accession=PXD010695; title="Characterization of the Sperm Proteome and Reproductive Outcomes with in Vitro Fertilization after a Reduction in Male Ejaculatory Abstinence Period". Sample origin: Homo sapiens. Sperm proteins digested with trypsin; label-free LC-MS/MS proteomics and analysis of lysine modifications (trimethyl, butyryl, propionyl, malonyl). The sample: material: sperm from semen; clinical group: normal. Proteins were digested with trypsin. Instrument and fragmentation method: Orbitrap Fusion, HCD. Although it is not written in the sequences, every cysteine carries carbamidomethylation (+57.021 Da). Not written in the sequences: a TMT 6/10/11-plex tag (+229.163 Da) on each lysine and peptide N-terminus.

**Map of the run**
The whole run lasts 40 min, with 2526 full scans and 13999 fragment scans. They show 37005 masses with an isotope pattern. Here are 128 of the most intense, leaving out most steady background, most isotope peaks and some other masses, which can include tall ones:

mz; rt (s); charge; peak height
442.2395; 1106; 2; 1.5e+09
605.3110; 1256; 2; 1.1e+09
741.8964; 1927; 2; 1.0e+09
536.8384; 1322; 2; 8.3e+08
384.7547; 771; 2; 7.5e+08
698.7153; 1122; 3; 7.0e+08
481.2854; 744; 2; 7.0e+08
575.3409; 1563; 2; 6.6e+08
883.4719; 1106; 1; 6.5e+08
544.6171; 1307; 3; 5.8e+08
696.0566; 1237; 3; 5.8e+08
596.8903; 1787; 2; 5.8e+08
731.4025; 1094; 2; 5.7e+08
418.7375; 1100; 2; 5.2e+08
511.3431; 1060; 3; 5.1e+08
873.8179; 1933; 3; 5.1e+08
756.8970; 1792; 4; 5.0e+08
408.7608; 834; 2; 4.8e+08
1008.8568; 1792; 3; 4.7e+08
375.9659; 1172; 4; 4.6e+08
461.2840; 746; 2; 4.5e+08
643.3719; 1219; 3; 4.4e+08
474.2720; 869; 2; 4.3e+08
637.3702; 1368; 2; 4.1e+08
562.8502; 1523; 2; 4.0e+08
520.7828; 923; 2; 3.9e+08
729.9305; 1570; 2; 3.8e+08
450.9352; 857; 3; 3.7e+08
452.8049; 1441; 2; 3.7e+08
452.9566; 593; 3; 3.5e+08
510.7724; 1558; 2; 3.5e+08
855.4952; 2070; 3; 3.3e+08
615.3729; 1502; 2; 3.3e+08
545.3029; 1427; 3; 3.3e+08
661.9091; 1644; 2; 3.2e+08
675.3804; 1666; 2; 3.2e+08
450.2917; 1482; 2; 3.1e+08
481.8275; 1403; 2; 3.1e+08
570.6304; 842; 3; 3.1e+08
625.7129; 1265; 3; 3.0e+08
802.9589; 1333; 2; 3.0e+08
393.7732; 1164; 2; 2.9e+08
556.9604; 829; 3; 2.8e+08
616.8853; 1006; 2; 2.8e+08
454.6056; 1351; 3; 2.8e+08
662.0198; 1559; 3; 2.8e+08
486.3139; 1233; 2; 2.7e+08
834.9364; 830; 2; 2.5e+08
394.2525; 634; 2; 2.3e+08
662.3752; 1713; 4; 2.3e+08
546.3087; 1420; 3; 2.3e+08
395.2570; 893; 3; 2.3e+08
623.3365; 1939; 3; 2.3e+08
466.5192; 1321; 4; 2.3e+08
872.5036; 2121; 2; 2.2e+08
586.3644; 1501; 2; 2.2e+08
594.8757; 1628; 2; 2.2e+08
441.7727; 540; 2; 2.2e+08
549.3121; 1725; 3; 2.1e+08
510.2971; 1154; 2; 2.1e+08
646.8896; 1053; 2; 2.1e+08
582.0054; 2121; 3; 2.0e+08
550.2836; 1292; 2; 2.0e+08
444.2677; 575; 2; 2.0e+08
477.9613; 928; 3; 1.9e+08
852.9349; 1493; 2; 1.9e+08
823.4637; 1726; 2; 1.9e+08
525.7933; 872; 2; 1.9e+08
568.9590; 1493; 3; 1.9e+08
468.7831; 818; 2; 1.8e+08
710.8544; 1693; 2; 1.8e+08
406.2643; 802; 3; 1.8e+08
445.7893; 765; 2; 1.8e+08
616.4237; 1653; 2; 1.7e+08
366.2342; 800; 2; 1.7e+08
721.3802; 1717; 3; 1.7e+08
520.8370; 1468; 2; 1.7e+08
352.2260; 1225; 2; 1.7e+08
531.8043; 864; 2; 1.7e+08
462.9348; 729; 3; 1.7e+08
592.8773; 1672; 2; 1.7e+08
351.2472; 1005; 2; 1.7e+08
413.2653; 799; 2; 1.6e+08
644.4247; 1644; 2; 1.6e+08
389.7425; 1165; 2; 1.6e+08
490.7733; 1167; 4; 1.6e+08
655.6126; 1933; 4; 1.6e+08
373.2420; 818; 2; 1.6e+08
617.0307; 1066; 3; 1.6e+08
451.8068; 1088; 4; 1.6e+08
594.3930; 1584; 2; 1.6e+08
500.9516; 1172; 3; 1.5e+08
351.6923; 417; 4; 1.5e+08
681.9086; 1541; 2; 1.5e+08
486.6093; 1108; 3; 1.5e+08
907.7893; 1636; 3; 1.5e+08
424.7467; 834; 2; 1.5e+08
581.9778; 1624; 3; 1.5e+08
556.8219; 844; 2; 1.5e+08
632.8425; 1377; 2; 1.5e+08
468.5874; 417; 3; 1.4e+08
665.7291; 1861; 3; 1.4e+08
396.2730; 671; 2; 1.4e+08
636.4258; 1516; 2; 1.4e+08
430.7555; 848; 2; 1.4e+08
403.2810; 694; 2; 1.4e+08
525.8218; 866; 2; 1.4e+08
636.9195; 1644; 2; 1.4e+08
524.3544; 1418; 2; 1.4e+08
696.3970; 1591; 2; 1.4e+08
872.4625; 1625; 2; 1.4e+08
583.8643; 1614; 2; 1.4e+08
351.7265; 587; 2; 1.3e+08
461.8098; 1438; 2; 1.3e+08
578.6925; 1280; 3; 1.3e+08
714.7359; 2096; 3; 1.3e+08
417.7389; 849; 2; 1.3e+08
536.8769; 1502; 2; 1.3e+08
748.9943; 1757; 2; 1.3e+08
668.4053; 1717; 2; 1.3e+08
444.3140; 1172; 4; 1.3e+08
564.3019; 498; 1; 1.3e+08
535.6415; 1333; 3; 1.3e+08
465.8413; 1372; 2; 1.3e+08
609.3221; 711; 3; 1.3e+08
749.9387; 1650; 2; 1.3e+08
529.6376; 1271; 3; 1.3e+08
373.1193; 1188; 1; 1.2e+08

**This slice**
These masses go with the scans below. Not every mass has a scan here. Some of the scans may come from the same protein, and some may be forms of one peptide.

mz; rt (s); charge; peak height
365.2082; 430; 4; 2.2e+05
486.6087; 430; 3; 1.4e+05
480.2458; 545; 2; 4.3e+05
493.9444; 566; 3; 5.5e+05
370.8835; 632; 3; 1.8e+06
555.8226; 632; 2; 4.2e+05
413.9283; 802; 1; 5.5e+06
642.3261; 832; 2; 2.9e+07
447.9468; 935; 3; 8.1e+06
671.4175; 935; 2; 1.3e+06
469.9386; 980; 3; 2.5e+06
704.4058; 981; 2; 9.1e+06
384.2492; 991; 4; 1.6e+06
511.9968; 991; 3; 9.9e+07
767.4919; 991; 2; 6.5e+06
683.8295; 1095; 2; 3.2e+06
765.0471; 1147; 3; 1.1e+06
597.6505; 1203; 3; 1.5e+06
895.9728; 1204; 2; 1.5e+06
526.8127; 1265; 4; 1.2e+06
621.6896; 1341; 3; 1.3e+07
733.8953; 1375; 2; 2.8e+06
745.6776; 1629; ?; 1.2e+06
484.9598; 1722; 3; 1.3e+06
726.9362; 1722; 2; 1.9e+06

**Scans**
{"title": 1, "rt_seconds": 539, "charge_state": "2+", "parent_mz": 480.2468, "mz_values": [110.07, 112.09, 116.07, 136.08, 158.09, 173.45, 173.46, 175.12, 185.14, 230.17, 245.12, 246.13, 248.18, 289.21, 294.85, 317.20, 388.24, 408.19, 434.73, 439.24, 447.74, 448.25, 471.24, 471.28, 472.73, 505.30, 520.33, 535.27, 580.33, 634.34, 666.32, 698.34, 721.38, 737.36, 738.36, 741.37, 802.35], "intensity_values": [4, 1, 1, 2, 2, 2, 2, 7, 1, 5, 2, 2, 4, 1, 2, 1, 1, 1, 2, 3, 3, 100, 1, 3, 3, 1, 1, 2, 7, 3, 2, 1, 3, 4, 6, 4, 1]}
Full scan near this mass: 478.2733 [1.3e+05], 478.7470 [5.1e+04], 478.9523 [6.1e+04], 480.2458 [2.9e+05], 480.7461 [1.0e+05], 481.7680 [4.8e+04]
Sequences that fit: unknown

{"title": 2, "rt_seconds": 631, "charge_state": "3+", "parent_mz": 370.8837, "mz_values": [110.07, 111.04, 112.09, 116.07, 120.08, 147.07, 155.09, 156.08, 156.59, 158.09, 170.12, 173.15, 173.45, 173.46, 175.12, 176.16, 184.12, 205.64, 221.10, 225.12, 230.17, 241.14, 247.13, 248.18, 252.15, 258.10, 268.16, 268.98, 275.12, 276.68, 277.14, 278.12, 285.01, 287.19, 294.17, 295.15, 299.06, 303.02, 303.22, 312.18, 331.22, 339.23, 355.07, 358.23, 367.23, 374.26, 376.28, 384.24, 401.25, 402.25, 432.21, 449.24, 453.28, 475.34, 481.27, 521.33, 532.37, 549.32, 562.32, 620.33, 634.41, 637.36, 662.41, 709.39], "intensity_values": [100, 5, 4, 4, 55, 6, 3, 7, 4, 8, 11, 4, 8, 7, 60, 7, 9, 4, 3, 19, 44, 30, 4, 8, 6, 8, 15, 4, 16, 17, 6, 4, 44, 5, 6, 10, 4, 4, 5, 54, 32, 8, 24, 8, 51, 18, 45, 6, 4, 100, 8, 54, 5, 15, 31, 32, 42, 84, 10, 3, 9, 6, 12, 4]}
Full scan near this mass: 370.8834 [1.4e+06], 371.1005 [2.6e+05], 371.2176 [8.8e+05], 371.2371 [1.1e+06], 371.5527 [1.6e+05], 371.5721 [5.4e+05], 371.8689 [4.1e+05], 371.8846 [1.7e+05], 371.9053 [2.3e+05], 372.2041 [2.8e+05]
Sequences that fit:
1. TAFIHHR | 99%
From: Aladin (AAAS, Q9NRG9)
Assignments: 110.07: immonium H | 112.09: immonium R-17 | 120.08: immonium F | 156.59: y2^2 | 158.09: y1-17 | 175.12: y1 | 225.12: y3^2 | 230.17: tag ion | 247.13: int(HH-28) | 275.12: int(HH) | 294.17: y2-18 | 295.15: y2-17 | 303.22: a1 | 312.18: y2 | 331.22: b1 | 374.26: a2 | 384.24: b2-18 | 402.25: b2 | 432.21: y3-17 | 449.24: y3 | 521.33: a3 | 549.32: b3 | 562.32: y4 | 634.41: a4 | 662.41: b4 | 709.39: y5

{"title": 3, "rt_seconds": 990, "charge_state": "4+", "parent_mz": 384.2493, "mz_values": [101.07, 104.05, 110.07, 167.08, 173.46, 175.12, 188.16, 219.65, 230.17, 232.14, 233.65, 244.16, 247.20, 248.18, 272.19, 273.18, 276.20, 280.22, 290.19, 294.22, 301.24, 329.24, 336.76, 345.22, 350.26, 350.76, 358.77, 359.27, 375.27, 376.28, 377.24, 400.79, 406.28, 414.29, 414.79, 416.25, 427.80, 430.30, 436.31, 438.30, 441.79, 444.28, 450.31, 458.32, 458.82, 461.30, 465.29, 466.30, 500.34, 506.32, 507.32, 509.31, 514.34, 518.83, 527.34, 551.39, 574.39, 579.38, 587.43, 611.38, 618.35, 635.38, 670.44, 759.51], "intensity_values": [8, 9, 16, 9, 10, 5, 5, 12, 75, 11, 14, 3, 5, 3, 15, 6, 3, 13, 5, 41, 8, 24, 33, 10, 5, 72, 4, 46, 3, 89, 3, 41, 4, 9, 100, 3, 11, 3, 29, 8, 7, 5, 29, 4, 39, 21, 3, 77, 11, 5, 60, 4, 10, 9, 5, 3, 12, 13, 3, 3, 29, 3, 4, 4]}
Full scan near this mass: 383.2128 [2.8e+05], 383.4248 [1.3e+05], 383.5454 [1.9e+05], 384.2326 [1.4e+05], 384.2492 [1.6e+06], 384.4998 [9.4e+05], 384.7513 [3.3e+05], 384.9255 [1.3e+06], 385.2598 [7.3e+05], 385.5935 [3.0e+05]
Sequences that fit:
1. KLQAQMK | 99%
From: Myosin-9 (MYH9, P35579) (or a close relative)
Assignments: 101.07: immonium Q | 104.05: immonium M | 230.17: tag ion | 294.22: b1^2 | 350.76: b2^2 | 376.28: y1 | 406.28: b3-17^2 | 414.79: b3^2 | 441.79: b4-17^2 | 450.31: b4^2 | 507.32: y2 | 514.34: b5^2 | 587.43: b1 | 618.35: y3-17 | 635.38: y3

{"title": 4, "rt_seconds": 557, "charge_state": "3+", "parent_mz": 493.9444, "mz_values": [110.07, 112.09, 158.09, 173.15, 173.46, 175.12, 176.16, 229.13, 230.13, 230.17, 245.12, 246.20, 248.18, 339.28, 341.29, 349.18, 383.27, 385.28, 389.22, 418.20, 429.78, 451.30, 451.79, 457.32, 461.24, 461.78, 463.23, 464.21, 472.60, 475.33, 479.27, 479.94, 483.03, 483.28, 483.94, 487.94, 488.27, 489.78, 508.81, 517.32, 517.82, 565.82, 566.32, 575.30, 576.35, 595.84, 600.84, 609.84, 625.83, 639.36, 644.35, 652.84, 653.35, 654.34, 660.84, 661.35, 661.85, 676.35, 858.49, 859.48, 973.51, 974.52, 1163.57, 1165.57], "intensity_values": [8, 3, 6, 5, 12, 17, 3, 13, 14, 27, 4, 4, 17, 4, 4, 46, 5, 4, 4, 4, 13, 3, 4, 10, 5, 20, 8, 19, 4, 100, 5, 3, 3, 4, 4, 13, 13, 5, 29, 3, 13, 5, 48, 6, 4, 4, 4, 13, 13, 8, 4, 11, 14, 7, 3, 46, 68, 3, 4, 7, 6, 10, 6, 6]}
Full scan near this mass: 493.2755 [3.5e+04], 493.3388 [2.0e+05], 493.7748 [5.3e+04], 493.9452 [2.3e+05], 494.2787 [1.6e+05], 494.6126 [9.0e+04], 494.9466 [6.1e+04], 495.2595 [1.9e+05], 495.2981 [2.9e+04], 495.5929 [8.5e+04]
Sequences that fit:
1. TVKNDN(+0.98)SSR | 99%
From: Myosin-9 (MYH9, P35579) (or a close relative)
Assignments: 112.09: immonium R-17 | 158.09: y1-17 | 175.12: y1 | 230.17: tag ion | 245.12: y2-17 | 349.18: y3 | 451.30: b4^2 | 464.21: y4 | 487.94: parent-18^3 | 488.27: parent-18^3 iso1 | 508.81: b5^2 | 566.32: b6^2 | 575.30: y8^2 | 600.84: b7-18^2 | 609.84: b7^2 | 644.35: b8-18^2 | 653.35: b8^2

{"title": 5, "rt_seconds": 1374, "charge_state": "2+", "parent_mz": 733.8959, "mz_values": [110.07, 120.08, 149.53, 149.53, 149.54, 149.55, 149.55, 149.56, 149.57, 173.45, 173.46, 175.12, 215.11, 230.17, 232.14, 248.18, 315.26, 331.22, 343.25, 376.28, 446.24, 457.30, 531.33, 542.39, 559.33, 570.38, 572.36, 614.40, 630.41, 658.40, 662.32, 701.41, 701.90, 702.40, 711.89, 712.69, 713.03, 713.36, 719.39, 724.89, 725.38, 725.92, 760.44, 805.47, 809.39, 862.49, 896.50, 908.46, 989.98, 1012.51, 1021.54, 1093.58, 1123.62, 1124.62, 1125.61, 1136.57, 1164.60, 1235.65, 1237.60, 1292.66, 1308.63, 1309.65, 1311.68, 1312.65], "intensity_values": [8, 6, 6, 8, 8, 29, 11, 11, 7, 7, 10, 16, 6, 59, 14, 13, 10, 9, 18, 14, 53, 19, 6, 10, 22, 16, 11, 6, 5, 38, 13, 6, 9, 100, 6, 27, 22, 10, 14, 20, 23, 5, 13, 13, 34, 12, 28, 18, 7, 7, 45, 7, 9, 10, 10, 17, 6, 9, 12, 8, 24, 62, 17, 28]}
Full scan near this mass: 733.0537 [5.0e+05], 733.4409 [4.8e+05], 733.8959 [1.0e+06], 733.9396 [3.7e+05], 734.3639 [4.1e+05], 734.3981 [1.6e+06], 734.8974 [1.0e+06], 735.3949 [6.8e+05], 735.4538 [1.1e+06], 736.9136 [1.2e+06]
Sequences that fit:
1. TDLVFGSGSAAGR | 99%
From: Leukocyte receptor cluster member 9 (LENG9, Q96B70)
Assignments: 120.08: immonium F | 175.12: y1 | 215.11: y2-17 | 230.17: tag ion | 232.14: y2 | 331.22: b1 | 446.24: b2 | 531.33: a3 | 559.33: b3 | 630.41: a4 | 658.40: b4 | 662.32: y8 | 724.89: parent-18^2 | 725.38: parent-17^2 | 805.47: b5 | 809.39: y9 | 862.49: b6 | 908.46: y10 | 1021.54: y11 | 1093.58: b9 | 1136.57: y12 | 1164.60: b10 | 1235.65: b11

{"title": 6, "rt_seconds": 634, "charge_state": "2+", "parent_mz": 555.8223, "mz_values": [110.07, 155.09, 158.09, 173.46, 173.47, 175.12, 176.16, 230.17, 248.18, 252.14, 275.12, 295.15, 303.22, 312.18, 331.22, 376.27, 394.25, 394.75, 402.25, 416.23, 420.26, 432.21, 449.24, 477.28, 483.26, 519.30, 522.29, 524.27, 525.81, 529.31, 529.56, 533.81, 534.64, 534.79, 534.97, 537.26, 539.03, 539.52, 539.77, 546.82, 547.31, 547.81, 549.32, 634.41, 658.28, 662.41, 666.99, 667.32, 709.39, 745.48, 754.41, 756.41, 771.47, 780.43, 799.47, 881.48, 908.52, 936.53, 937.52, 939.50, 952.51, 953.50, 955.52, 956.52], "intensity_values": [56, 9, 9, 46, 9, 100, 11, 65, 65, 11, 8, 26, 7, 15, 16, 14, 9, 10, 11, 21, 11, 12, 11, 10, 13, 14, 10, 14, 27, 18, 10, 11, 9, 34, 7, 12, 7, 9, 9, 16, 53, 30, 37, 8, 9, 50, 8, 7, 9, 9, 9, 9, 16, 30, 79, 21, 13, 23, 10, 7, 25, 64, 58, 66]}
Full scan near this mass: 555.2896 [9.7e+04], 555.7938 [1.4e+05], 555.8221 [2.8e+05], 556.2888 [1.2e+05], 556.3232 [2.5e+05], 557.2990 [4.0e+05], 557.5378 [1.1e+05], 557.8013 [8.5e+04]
Same neutral mass as scan 2, in a different charge state and at about the same time. Shared peaks include that scan's b1, b2, b3, b4, y1, y2, y3 and y5.
Sequences that fit:
1. TAFIHHR | 99%
From: Aladin (AAAS, Q9NRG9)
Assignments: 110.07: immonium H | 158.09: y1-17 | 175.12: y1 | 230.17: tag ion | 295.15: y2-17 | 303.22: a1 | 312.18: y2 | 331.22: b1 | 402.25: b2 | 432.21: y3-17 | 449.24: y3 | 546.82: parent-18^2 | 547.31: parent-17^2 | 549.32: b3 | 634.41: a4 | 662.41: b4 | 709.39: y5 | 771.47: a5 | 780.43: y6 | 799.47: b5 | 908.52: a6 | 936.53: b6

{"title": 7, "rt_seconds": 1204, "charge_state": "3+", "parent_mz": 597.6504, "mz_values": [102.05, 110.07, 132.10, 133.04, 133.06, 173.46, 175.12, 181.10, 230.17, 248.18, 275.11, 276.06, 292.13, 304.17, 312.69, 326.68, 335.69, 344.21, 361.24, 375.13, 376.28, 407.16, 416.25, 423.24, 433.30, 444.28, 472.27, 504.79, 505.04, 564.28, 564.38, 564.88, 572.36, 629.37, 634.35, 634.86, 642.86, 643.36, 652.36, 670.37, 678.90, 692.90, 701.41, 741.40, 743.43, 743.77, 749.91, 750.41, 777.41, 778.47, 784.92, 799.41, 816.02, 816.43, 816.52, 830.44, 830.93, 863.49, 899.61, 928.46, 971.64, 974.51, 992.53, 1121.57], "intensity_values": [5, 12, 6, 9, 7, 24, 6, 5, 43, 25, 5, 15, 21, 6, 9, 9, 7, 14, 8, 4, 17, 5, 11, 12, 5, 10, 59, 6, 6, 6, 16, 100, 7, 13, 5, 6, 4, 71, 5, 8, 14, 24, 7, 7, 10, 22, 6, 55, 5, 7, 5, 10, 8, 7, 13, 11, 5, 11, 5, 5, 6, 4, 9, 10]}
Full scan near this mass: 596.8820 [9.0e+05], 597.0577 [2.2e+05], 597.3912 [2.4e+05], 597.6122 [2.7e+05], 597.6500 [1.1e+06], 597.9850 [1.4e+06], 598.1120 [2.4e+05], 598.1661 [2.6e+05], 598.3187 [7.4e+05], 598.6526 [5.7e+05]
Sequences that fit:
1. NQPTEEKVDCI | 99%
From: N(4)-(beta-N-acetylglucosaminyl)-L-asparaginase (AGA, P20933)
Assignments: 102.05: immonium E | 132.10: y1 | 133.04: immonium C(cam) | 230.17: tag ion | 276.06: int(DC) | 292.13: y2 | 344.21: b1 | 375.13: int(VDC) | 407.16: y3 | 423.24: y5-18^2 | 444.28: a2 | 472.27: b2 | 572.36: int(KVD) | 634.35: b7-18^2 | 634.86: b7-18^2 iso1 | 643.36: b7^2 | 652.36: b4-18 | 670.37: b4 | 692.90: b8^2 | 701.41: int(EKVD) | 741.40: b9-18^2 | 750.41: b9^2 | 799.41: b5 | 863.49: y5 | 928.46: b6 | 974.51: y6-18 | 992.53: y6 | 1121.57: y7

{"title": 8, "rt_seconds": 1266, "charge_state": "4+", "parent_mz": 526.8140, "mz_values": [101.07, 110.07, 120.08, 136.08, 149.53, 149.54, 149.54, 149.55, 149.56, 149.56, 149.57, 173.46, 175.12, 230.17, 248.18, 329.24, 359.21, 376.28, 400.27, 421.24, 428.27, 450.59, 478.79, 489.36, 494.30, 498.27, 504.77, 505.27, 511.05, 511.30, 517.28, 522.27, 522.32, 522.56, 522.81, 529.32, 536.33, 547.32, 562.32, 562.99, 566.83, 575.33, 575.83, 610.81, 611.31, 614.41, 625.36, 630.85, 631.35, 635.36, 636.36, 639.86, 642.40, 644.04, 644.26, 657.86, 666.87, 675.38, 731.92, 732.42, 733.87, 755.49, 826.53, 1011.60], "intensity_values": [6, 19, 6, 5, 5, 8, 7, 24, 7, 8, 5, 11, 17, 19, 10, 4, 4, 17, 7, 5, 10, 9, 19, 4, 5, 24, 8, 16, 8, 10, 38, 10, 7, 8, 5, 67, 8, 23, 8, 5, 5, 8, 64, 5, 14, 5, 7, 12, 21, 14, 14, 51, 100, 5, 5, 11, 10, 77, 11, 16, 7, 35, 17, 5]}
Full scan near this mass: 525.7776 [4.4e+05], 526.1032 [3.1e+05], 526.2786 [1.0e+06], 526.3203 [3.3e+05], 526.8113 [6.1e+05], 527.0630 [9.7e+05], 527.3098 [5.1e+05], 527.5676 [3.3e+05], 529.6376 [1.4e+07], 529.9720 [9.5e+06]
Sequences that fit:
1. VAELLAQGHTKPPER | 99%
From: F-box/WD repeat-containing protein 5 (FBXW5, Q969U6)
Assignments: 101.07: immonium Q | 110.07: immonium H | 175.12: y1 | 230.17: tag ion | 329.24: b1 | 400.27: b2 | 428.27: y5^2 | 450.59: y10^3 | 478.79: y6^2 | 498.27: y4 | 522.56: parent-17^4 | 522.81: parent-17^4 iso1 | 529.32: b3 | 536.33: b11^3 | 547.32: y7^2 | 566.83: y8-18^2 | 575.83: y8^2 | 614.41: a4 | 625.36: b10^2 | 630.85: y9-18^2 | 631.35: y9-17^2 | 639.86: y9^2 | 642.40: b4 | 644.04: b14^3 | 675.38: y10^2 | 731.92: y11^2 | 732.42: y11^2 iso1 | 755.49: b5 | 826.53: b6 | 1011.60: b8

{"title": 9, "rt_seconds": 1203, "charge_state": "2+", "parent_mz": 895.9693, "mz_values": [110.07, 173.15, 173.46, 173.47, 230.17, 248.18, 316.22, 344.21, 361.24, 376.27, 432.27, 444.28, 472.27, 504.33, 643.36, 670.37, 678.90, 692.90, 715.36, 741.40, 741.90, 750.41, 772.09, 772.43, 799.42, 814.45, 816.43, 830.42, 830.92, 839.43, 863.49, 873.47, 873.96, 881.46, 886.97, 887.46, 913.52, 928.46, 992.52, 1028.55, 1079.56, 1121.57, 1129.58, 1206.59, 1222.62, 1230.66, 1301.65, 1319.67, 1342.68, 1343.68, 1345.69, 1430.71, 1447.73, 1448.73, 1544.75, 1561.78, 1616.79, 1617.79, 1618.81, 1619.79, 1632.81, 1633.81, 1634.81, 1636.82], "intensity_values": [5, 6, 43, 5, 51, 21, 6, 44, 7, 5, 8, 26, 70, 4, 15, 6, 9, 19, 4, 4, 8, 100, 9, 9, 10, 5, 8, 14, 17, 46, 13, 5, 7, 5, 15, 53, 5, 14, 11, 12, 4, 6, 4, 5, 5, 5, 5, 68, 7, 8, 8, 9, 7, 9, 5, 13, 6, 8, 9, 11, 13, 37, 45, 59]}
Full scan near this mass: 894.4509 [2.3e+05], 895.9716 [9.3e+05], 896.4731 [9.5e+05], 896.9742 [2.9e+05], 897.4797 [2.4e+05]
Same neutral mass as scan 7, in a different charge state and at about the same time. The peaks in common include scan 7's b5, b6, b7^2, b8^2, b9^2, y5, y6 and y7.
Sequences that fit:
1. NQPTEEKVDCI | 99%
From: N(4)-(beta-N-acetylglucosaminyl)-L-asparaginase (AGA, P20933)
Assignments: 230.17: tag ion | 316.22: a1 | 344.21: b1 | 444.28: a2 | 472.27: b2 | 643.36: b7^2 | 670.37: b4 | 692.90: b8^2 | 715.36: y10-18^2 | 741.40: b9-18^2 | 741.90: b9-18^2 iso1 | 750.41: b9^2 | 799.42: b5 | 814.45: int(PTEEK) | 830.42: b10^2 | 830.92: b10^2 iso1 | 863.49: y5 | 886.97: parent-18^2 | 887.46: parent-17^2 | 913.52: int(PTEEKV) | 928.46: b6 | 992.52: y6 | 1121.57: y7 | 1222.62: y8 | 1319.67: y9 | 1430.71: y10-17 | 1447.73: y10 | 1448.73: y10 iso1

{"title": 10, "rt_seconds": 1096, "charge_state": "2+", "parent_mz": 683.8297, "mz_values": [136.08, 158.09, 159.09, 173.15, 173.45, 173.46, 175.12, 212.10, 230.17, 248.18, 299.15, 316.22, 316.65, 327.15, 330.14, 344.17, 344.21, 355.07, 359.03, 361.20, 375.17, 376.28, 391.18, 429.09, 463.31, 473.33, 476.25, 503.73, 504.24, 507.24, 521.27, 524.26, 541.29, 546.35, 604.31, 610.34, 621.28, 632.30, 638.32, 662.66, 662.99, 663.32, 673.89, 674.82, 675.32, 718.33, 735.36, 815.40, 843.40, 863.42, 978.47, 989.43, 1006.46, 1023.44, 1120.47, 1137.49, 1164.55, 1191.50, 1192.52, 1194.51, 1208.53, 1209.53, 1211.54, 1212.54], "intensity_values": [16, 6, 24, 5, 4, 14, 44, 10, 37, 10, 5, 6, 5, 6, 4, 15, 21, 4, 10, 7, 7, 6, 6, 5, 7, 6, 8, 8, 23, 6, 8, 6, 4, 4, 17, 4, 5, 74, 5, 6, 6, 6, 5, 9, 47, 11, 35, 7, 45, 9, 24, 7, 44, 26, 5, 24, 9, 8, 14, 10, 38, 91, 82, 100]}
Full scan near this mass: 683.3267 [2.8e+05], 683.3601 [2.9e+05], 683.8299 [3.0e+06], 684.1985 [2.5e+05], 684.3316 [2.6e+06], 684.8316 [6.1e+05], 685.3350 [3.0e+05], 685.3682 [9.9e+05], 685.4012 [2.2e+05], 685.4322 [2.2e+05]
Sequences that fit:
1. NCQPNYWR | 99%
From: N(4)-(beta-N-acetylglucosaminyl)-L-asparaginase (AGA, P20933)
Assignments: 136.08: immonium Y | 158.09: y1-17 | 159.09: immonium W | 175.12: y1 | 212.10: int(PN) | 230.17: tag ion | 316.22: a1 | 344.17: y2-17 | 344.21: b1 | 361.20: y2 | 375.17: int(PNY) | 476.25: a2 | 504.24: b2 | 507.24: y3-17 | 524.26: y3 | 604.31: a3 | 621.28: y4-17 | 632.30: b3 | 674.82: parent-18^2 | 675.32: parent-17^2 | 718.33: y5-17 | 735.36: y5 | 815.40: a5 | 843.40: b5 | 863.42: y6 | 978.47: a6 | 989.43: b6-17 | 1006.46: b6 | 1023.44: y7

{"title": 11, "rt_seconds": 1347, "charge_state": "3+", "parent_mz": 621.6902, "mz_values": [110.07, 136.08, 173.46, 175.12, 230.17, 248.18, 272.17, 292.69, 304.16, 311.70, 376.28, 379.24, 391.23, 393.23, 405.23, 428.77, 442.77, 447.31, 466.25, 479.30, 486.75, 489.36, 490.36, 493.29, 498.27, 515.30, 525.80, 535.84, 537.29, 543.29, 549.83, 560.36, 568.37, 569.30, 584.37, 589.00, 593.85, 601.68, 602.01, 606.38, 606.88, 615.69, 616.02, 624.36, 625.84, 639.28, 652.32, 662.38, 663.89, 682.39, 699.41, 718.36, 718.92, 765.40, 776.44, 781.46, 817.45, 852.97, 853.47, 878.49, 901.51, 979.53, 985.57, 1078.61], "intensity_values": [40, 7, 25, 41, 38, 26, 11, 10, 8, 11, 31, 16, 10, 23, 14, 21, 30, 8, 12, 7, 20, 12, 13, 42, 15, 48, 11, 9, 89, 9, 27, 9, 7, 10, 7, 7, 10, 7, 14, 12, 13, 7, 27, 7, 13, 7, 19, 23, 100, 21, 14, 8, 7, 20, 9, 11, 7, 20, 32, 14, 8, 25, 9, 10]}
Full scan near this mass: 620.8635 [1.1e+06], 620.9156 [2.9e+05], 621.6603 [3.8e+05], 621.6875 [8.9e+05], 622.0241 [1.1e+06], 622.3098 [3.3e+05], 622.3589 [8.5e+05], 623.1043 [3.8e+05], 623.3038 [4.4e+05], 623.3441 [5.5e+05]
Sequences that fit:
1. VAPAN(+0.98)TAVQVIAPPER | 55%
2. VAPANTAVQ(+0.98)VIAPPER | 10%
Same sequence; the site is what is uncertain.
From: Actin-related protein T3 (ACTRT3, Q9BYD9), if the peptide is right
Assignments (best match): 175.12: y1 | 230.17: tag ion | 304.16: y2 | 391.23: y7^2 | 498.27: y4 | 568.37: b4 | 569.30: y5 | 615.69: parent-18^3 | 616.02: parent-17^3 | 682.39: y6 | 781.46: y7

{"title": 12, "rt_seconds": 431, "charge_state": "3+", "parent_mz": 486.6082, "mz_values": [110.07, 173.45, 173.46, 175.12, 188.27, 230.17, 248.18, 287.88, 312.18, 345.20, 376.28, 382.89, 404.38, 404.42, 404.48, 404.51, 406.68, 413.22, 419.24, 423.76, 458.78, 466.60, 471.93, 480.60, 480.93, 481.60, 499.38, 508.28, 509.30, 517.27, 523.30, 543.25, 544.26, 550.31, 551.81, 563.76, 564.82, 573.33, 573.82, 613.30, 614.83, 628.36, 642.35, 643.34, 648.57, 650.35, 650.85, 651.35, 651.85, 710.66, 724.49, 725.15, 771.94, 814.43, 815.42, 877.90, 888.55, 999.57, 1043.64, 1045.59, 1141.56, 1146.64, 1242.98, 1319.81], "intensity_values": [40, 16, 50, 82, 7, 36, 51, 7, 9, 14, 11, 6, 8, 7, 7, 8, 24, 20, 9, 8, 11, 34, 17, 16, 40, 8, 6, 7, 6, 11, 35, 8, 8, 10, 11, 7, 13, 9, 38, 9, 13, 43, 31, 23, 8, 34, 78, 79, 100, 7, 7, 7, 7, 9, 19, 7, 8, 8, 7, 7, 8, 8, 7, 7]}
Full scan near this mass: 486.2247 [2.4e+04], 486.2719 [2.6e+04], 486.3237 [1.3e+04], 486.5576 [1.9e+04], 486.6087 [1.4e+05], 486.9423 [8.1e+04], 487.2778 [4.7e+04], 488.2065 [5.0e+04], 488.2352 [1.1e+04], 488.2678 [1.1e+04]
Sequences that fit:
1. EKEAETHR | 99%
From: Cilia- and flagella- associated protein 210 (CFAP210, Q0VFZ6)
Assignments: 110.07: immonium H | 175.12: y1 | 230.17: tag ion | 312.18: y2 | 413.22: y3 | 458.78: b4^2 | 480.60: parent-18^3 | 480.93: parent-17^3 | 523.30: b5^2 | 550.31: y7^2 | 564.82: b6-18^2 | 573.82: b6^2 | 613.30: y5 | 642.35: b7^2 | 1045.59: b5 | 1146.64: b6

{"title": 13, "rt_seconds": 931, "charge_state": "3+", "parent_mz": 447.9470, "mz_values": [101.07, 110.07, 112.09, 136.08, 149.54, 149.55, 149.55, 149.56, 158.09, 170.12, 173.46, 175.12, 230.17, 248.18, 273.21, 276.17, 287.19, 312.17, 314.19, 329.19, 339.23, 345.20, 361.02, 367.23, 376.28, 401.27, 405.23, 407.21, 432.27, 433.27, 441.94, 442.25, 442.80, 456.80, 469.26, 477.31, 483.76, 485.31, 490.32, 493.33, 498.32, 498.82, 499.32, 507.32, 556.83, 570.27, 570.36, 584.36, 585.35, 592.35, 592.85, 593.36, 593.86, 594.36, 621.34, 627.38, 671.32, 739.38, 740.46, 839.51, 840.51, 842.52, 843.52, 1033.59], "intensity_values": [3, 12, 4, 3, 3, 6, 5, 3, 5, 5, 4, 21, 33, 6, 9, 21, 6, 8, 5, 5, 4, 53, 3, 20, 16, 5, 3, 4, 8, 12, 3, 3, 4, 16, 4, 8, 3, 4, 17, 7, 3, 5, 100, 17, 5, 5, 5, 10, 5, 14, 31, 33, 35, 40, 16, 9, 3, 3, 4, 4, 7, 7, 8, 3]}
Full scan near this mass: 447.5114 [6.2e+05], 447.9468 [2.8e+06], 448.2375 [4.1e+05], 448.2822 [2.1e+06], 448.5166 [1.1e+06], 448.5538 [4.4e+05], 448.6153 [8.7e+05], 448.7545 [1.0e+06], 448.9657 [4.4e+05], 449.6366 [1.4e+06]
Sequences that fit:
1. DPLKTPGR | 95%
From: Aladin (AAAS, Q9NRG9)
Assignments: 112.09: immonium R-17 | 158.09: y1-17 | 175.12: y1 | 230.17: tag ion | 312.17: y3-17 | 329.19: y3 | 345.20: b1 | 441.94: parent-18^3 | 442.25: b2 | 456.80: b4^2 | 490.32: y7-18^2 | 498.32: b5-18^2 | 499.32: y7^2 | 507.32: b5^2 | 584.36: b7^2

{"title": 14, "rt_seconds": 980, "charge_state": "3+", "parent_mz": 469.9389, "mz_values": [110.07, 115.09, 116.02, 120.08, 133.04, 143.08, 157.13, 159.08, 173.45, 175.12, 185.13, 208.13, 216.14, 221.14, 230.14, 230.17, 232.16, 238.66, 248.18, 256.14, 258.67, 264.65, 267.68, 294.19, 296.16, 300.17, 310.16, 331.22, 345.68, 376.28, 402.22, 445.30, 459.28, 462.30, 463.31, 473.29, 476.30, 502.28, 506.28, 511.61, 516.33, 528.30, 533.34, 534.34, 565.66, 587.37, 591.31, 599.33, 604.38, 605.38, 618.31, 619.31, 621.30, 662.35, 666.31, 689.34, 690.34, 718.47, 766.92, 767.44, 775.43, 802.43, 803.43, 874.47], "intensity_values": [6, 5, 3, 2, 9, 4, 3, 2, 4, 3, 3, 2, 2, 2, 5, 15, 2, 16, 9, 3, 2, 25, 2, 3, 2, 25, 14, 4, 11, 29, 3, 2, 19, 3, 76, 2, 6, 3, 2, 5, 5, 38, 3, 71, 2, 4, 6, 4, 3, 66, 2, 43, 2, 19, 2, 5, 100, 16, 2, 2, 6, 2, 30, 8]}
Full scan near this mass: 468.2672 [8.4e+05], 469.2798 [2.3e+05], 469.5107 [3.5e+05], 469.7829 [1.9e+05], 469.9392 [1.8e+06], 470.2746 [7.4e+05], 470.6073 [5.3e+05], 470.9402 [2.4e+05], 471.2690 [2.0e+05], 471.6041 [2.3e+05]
Sequences that fit:
1. TQCALAASK | 99%
From: Vacuolar protein sorting-associated protein 35 (VPS35, Q96QK1)
Assignments: 115.09: int(AA-28) | 133.04: immonium C(cam) | 143.08: int(AA) | 157.13: int(AL-28) | 159.08: int(AS) | 185.13: int(AL) | 230.17: tag ion | 232.16: y2^2 | 258.67: y3-18^2 | 267.68: y3^2 | 294.19: y4-18^2 | 331.22: b1 | 376.28: y1 | 445.30: y2-18 | 459.28: b2 | 463.31: y2 | 516.33: y3-18 | 534.34: y3 | 587.37: y4-18 | 591.31: a3 | 605.38: y4 | 619.31: b3 | 662.35: a4 | 690.34: b4 | 718.47: y5 | 775.43: a5 | 803.43: b5 | 874.47: b6

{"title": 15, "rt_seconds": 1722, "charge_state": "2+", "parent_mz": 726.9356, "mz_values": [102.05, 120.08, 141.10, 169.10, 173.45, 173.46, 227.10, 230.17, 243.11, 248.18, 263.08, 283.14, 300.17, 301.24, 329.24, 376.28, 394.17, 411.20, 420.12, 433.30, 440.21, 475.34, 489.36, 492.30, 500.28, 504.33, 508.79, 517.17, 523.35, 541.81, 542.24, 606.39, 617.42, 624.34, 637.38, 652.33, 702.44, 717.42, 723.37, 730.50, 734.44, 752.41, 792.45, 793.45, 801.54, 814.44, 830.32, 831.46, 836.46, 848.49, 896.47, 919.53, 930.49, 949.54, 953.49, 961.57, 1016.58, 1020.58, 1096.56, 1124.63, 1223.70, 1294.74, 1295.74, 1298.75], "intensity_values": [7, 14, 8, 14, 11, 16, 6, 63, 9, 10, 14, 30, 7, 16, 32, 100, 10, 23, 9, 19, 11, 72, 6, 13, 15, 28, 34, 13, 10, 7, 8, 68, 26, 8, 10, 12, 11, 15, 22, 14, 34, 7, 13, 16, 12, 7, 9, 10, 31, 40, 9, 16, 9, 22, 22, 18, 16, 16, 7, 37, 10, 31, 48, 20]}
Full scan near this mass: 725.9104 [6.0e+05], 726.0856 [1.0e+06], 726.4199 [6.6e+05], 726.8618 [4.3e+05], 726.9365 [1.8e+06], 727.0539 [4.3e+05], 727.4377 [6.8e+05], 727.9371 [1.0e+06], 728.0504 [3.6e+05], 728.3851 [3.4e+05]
Sequences that fit:
1. VYCALLAGK | 99%
From: Protein Shroom1 (SHROOM1, Q2M3G4)
Assignments: 230.17: tag ion | 301.24: a1 | 329.24: b1 | 376.28: y1 | 433.30: y2 | 492.30: b2 | 504.33: y3 | 617.42: y4 | 624.34: a3 | 652.33: b3 | 723.37: b4 | 730.50: y5 | 801.54: y6 | 836.46: b5 | 949.54: b6 | 961.57: y7 | 1020.58: b7 | 1124.63: y8

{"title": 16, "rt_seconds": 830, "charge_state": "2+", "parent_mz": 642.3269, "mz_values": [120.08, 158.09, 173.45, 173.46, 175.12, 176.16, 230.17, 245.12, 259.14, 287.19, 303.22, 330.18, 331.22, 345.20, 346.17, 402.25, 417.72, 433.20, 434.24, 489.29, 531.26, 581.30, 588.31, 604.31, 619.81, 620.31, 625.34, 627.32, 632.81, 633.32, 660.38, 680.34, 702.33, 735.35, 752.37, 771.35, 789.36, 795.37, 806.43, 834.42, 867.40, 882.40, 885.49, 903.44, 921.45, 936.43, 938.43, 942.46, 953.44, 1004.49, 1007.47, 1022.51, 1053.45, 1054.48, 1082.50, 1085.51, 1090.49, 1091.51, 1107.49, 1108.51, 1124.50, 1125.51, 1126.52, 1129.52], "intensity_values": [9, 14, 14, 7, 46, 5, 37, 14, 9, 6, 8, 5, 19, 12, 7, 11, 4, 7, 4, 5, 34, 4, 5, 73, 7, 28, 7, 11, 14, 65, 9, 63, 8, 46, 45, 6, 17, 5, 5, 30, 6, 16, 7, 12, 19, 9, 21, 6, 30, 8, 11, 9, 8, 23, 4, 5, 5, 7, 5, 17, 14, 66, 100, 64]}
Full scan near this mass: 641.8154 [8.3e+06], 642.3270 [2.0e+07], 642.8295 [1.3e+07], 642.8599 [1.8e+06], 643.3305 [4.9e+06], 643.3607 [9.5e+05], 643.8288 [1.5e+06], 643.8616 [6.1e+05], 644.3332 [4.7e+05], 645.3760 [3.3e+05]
Sequences that fit:
1. TASDMVSTSR | 99%
From: 26S proteasome non-ATPase regulatory subunit 12 (PSMD12, O00232)
Assignments: 158.09: y1-17 | 175.12: y1 | 230.17: tag ion | 245.12: y2-17 | 303.22: a1 | 331.22: b1 | 346.17: y3-17 | 402.25: b2 | 433.20: y4-17 | 489.29: b3 | 604.31: b4 | 633.32: parent-18^2 | 680.34: y6 | 735.35: b5 | 795.37: y7 | 806.43: a6 | 834.42: b6 | 882.40: y8 | 903.44: b7-18 | 921.45: b7 | 953.44: y9 | 1004.49: b8-18 | 1022.51: b8
Looks chimeric with: LTSEPQPQR, charge 2, m/z 642.86; its peaks: 625.34: y5 | 660.38: b4 | 885.49: b6 | 942.46: y8

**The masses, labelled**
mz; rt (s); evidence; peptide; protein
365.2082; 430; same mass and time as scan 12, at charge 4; EKEAETHR; CFAP210
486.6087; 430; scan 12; EKEAETHR; CFAP210
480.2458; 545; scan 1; no label; -
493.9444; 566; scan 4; TVKNDN(+0.98)SSR; MYH9 (or a close relative)
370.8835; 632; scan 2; TAFIHHR; AAAS
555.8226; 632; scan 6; TAFIHHR; AAAS
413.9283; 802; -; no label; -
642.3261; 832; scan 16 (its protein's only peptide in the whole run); TASDMVSTSR; PSMD12 (rests on one peptide)
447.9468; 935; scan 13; DPLKTPGR; AAAS
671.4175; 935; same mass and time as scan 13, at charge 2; DPLKTPGR; AAAS
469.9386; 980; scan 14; TQCALAASK; VPS35
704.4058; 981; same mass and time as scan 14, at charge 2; TQCALAASK; VPS35
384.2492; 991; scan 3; KLQAQMK; MYH9 (or a close relative)
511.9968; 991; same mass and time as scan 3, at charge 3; KLQAQMK; MYH9 (or a close relative)
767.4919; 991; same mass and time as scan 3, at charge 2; KLQAQMK; MYH9 (or a close relative)
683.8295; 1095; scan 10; NCQPNYWR; AGA
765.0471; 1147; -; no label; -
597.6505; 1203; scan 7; NQPTEEKVDCI; AGA
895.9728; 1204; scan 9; NQPTEEKVDCI; AGA
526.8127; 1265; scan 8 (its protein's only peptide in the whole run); VAELLAQGHTKPPER; FBXW5 (rests on one peptide)
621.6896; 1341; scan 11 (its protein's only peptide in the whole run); VAPAN(+0.98)TAVQVIAPPER (uncertain); ACTRT3, if the peptide is right (rests on one peptide)
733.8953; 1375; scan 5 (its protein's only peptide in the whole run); TDLVFGSGSAAGR; LENG9 (rests on one peptide)
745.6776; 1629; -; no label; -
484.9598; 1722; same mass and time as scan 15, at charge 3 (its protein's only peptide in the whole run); VYCALLAGK; SHROOM1 (rests on one peptide)
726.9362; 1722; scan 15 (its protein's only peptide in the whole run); VYCALLAGK; SHROOM1 (rests on one peptide)

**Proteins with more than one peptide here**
- Scans 2, 6 and 13: 2 peptides of Aladin (AAAS, Q9NRG9). These scans cover residues 53-60 and 67-73 of its 546 residues.
- Scans 3 and 4: 2 peptides of Myosin-9 (MYH9, P35579). These scans cover residues 226-234 and 1642-1648 of its 1960 residues. Each could also come from a close relative.
- Scans 7, 9 and 10: 2 peptides of N(4)-(beta-N-acetylglucosaminyl)-L-asparaginase (AGA, P20933). These scans cover residues 162-169 and 336-346 of its 346 residues.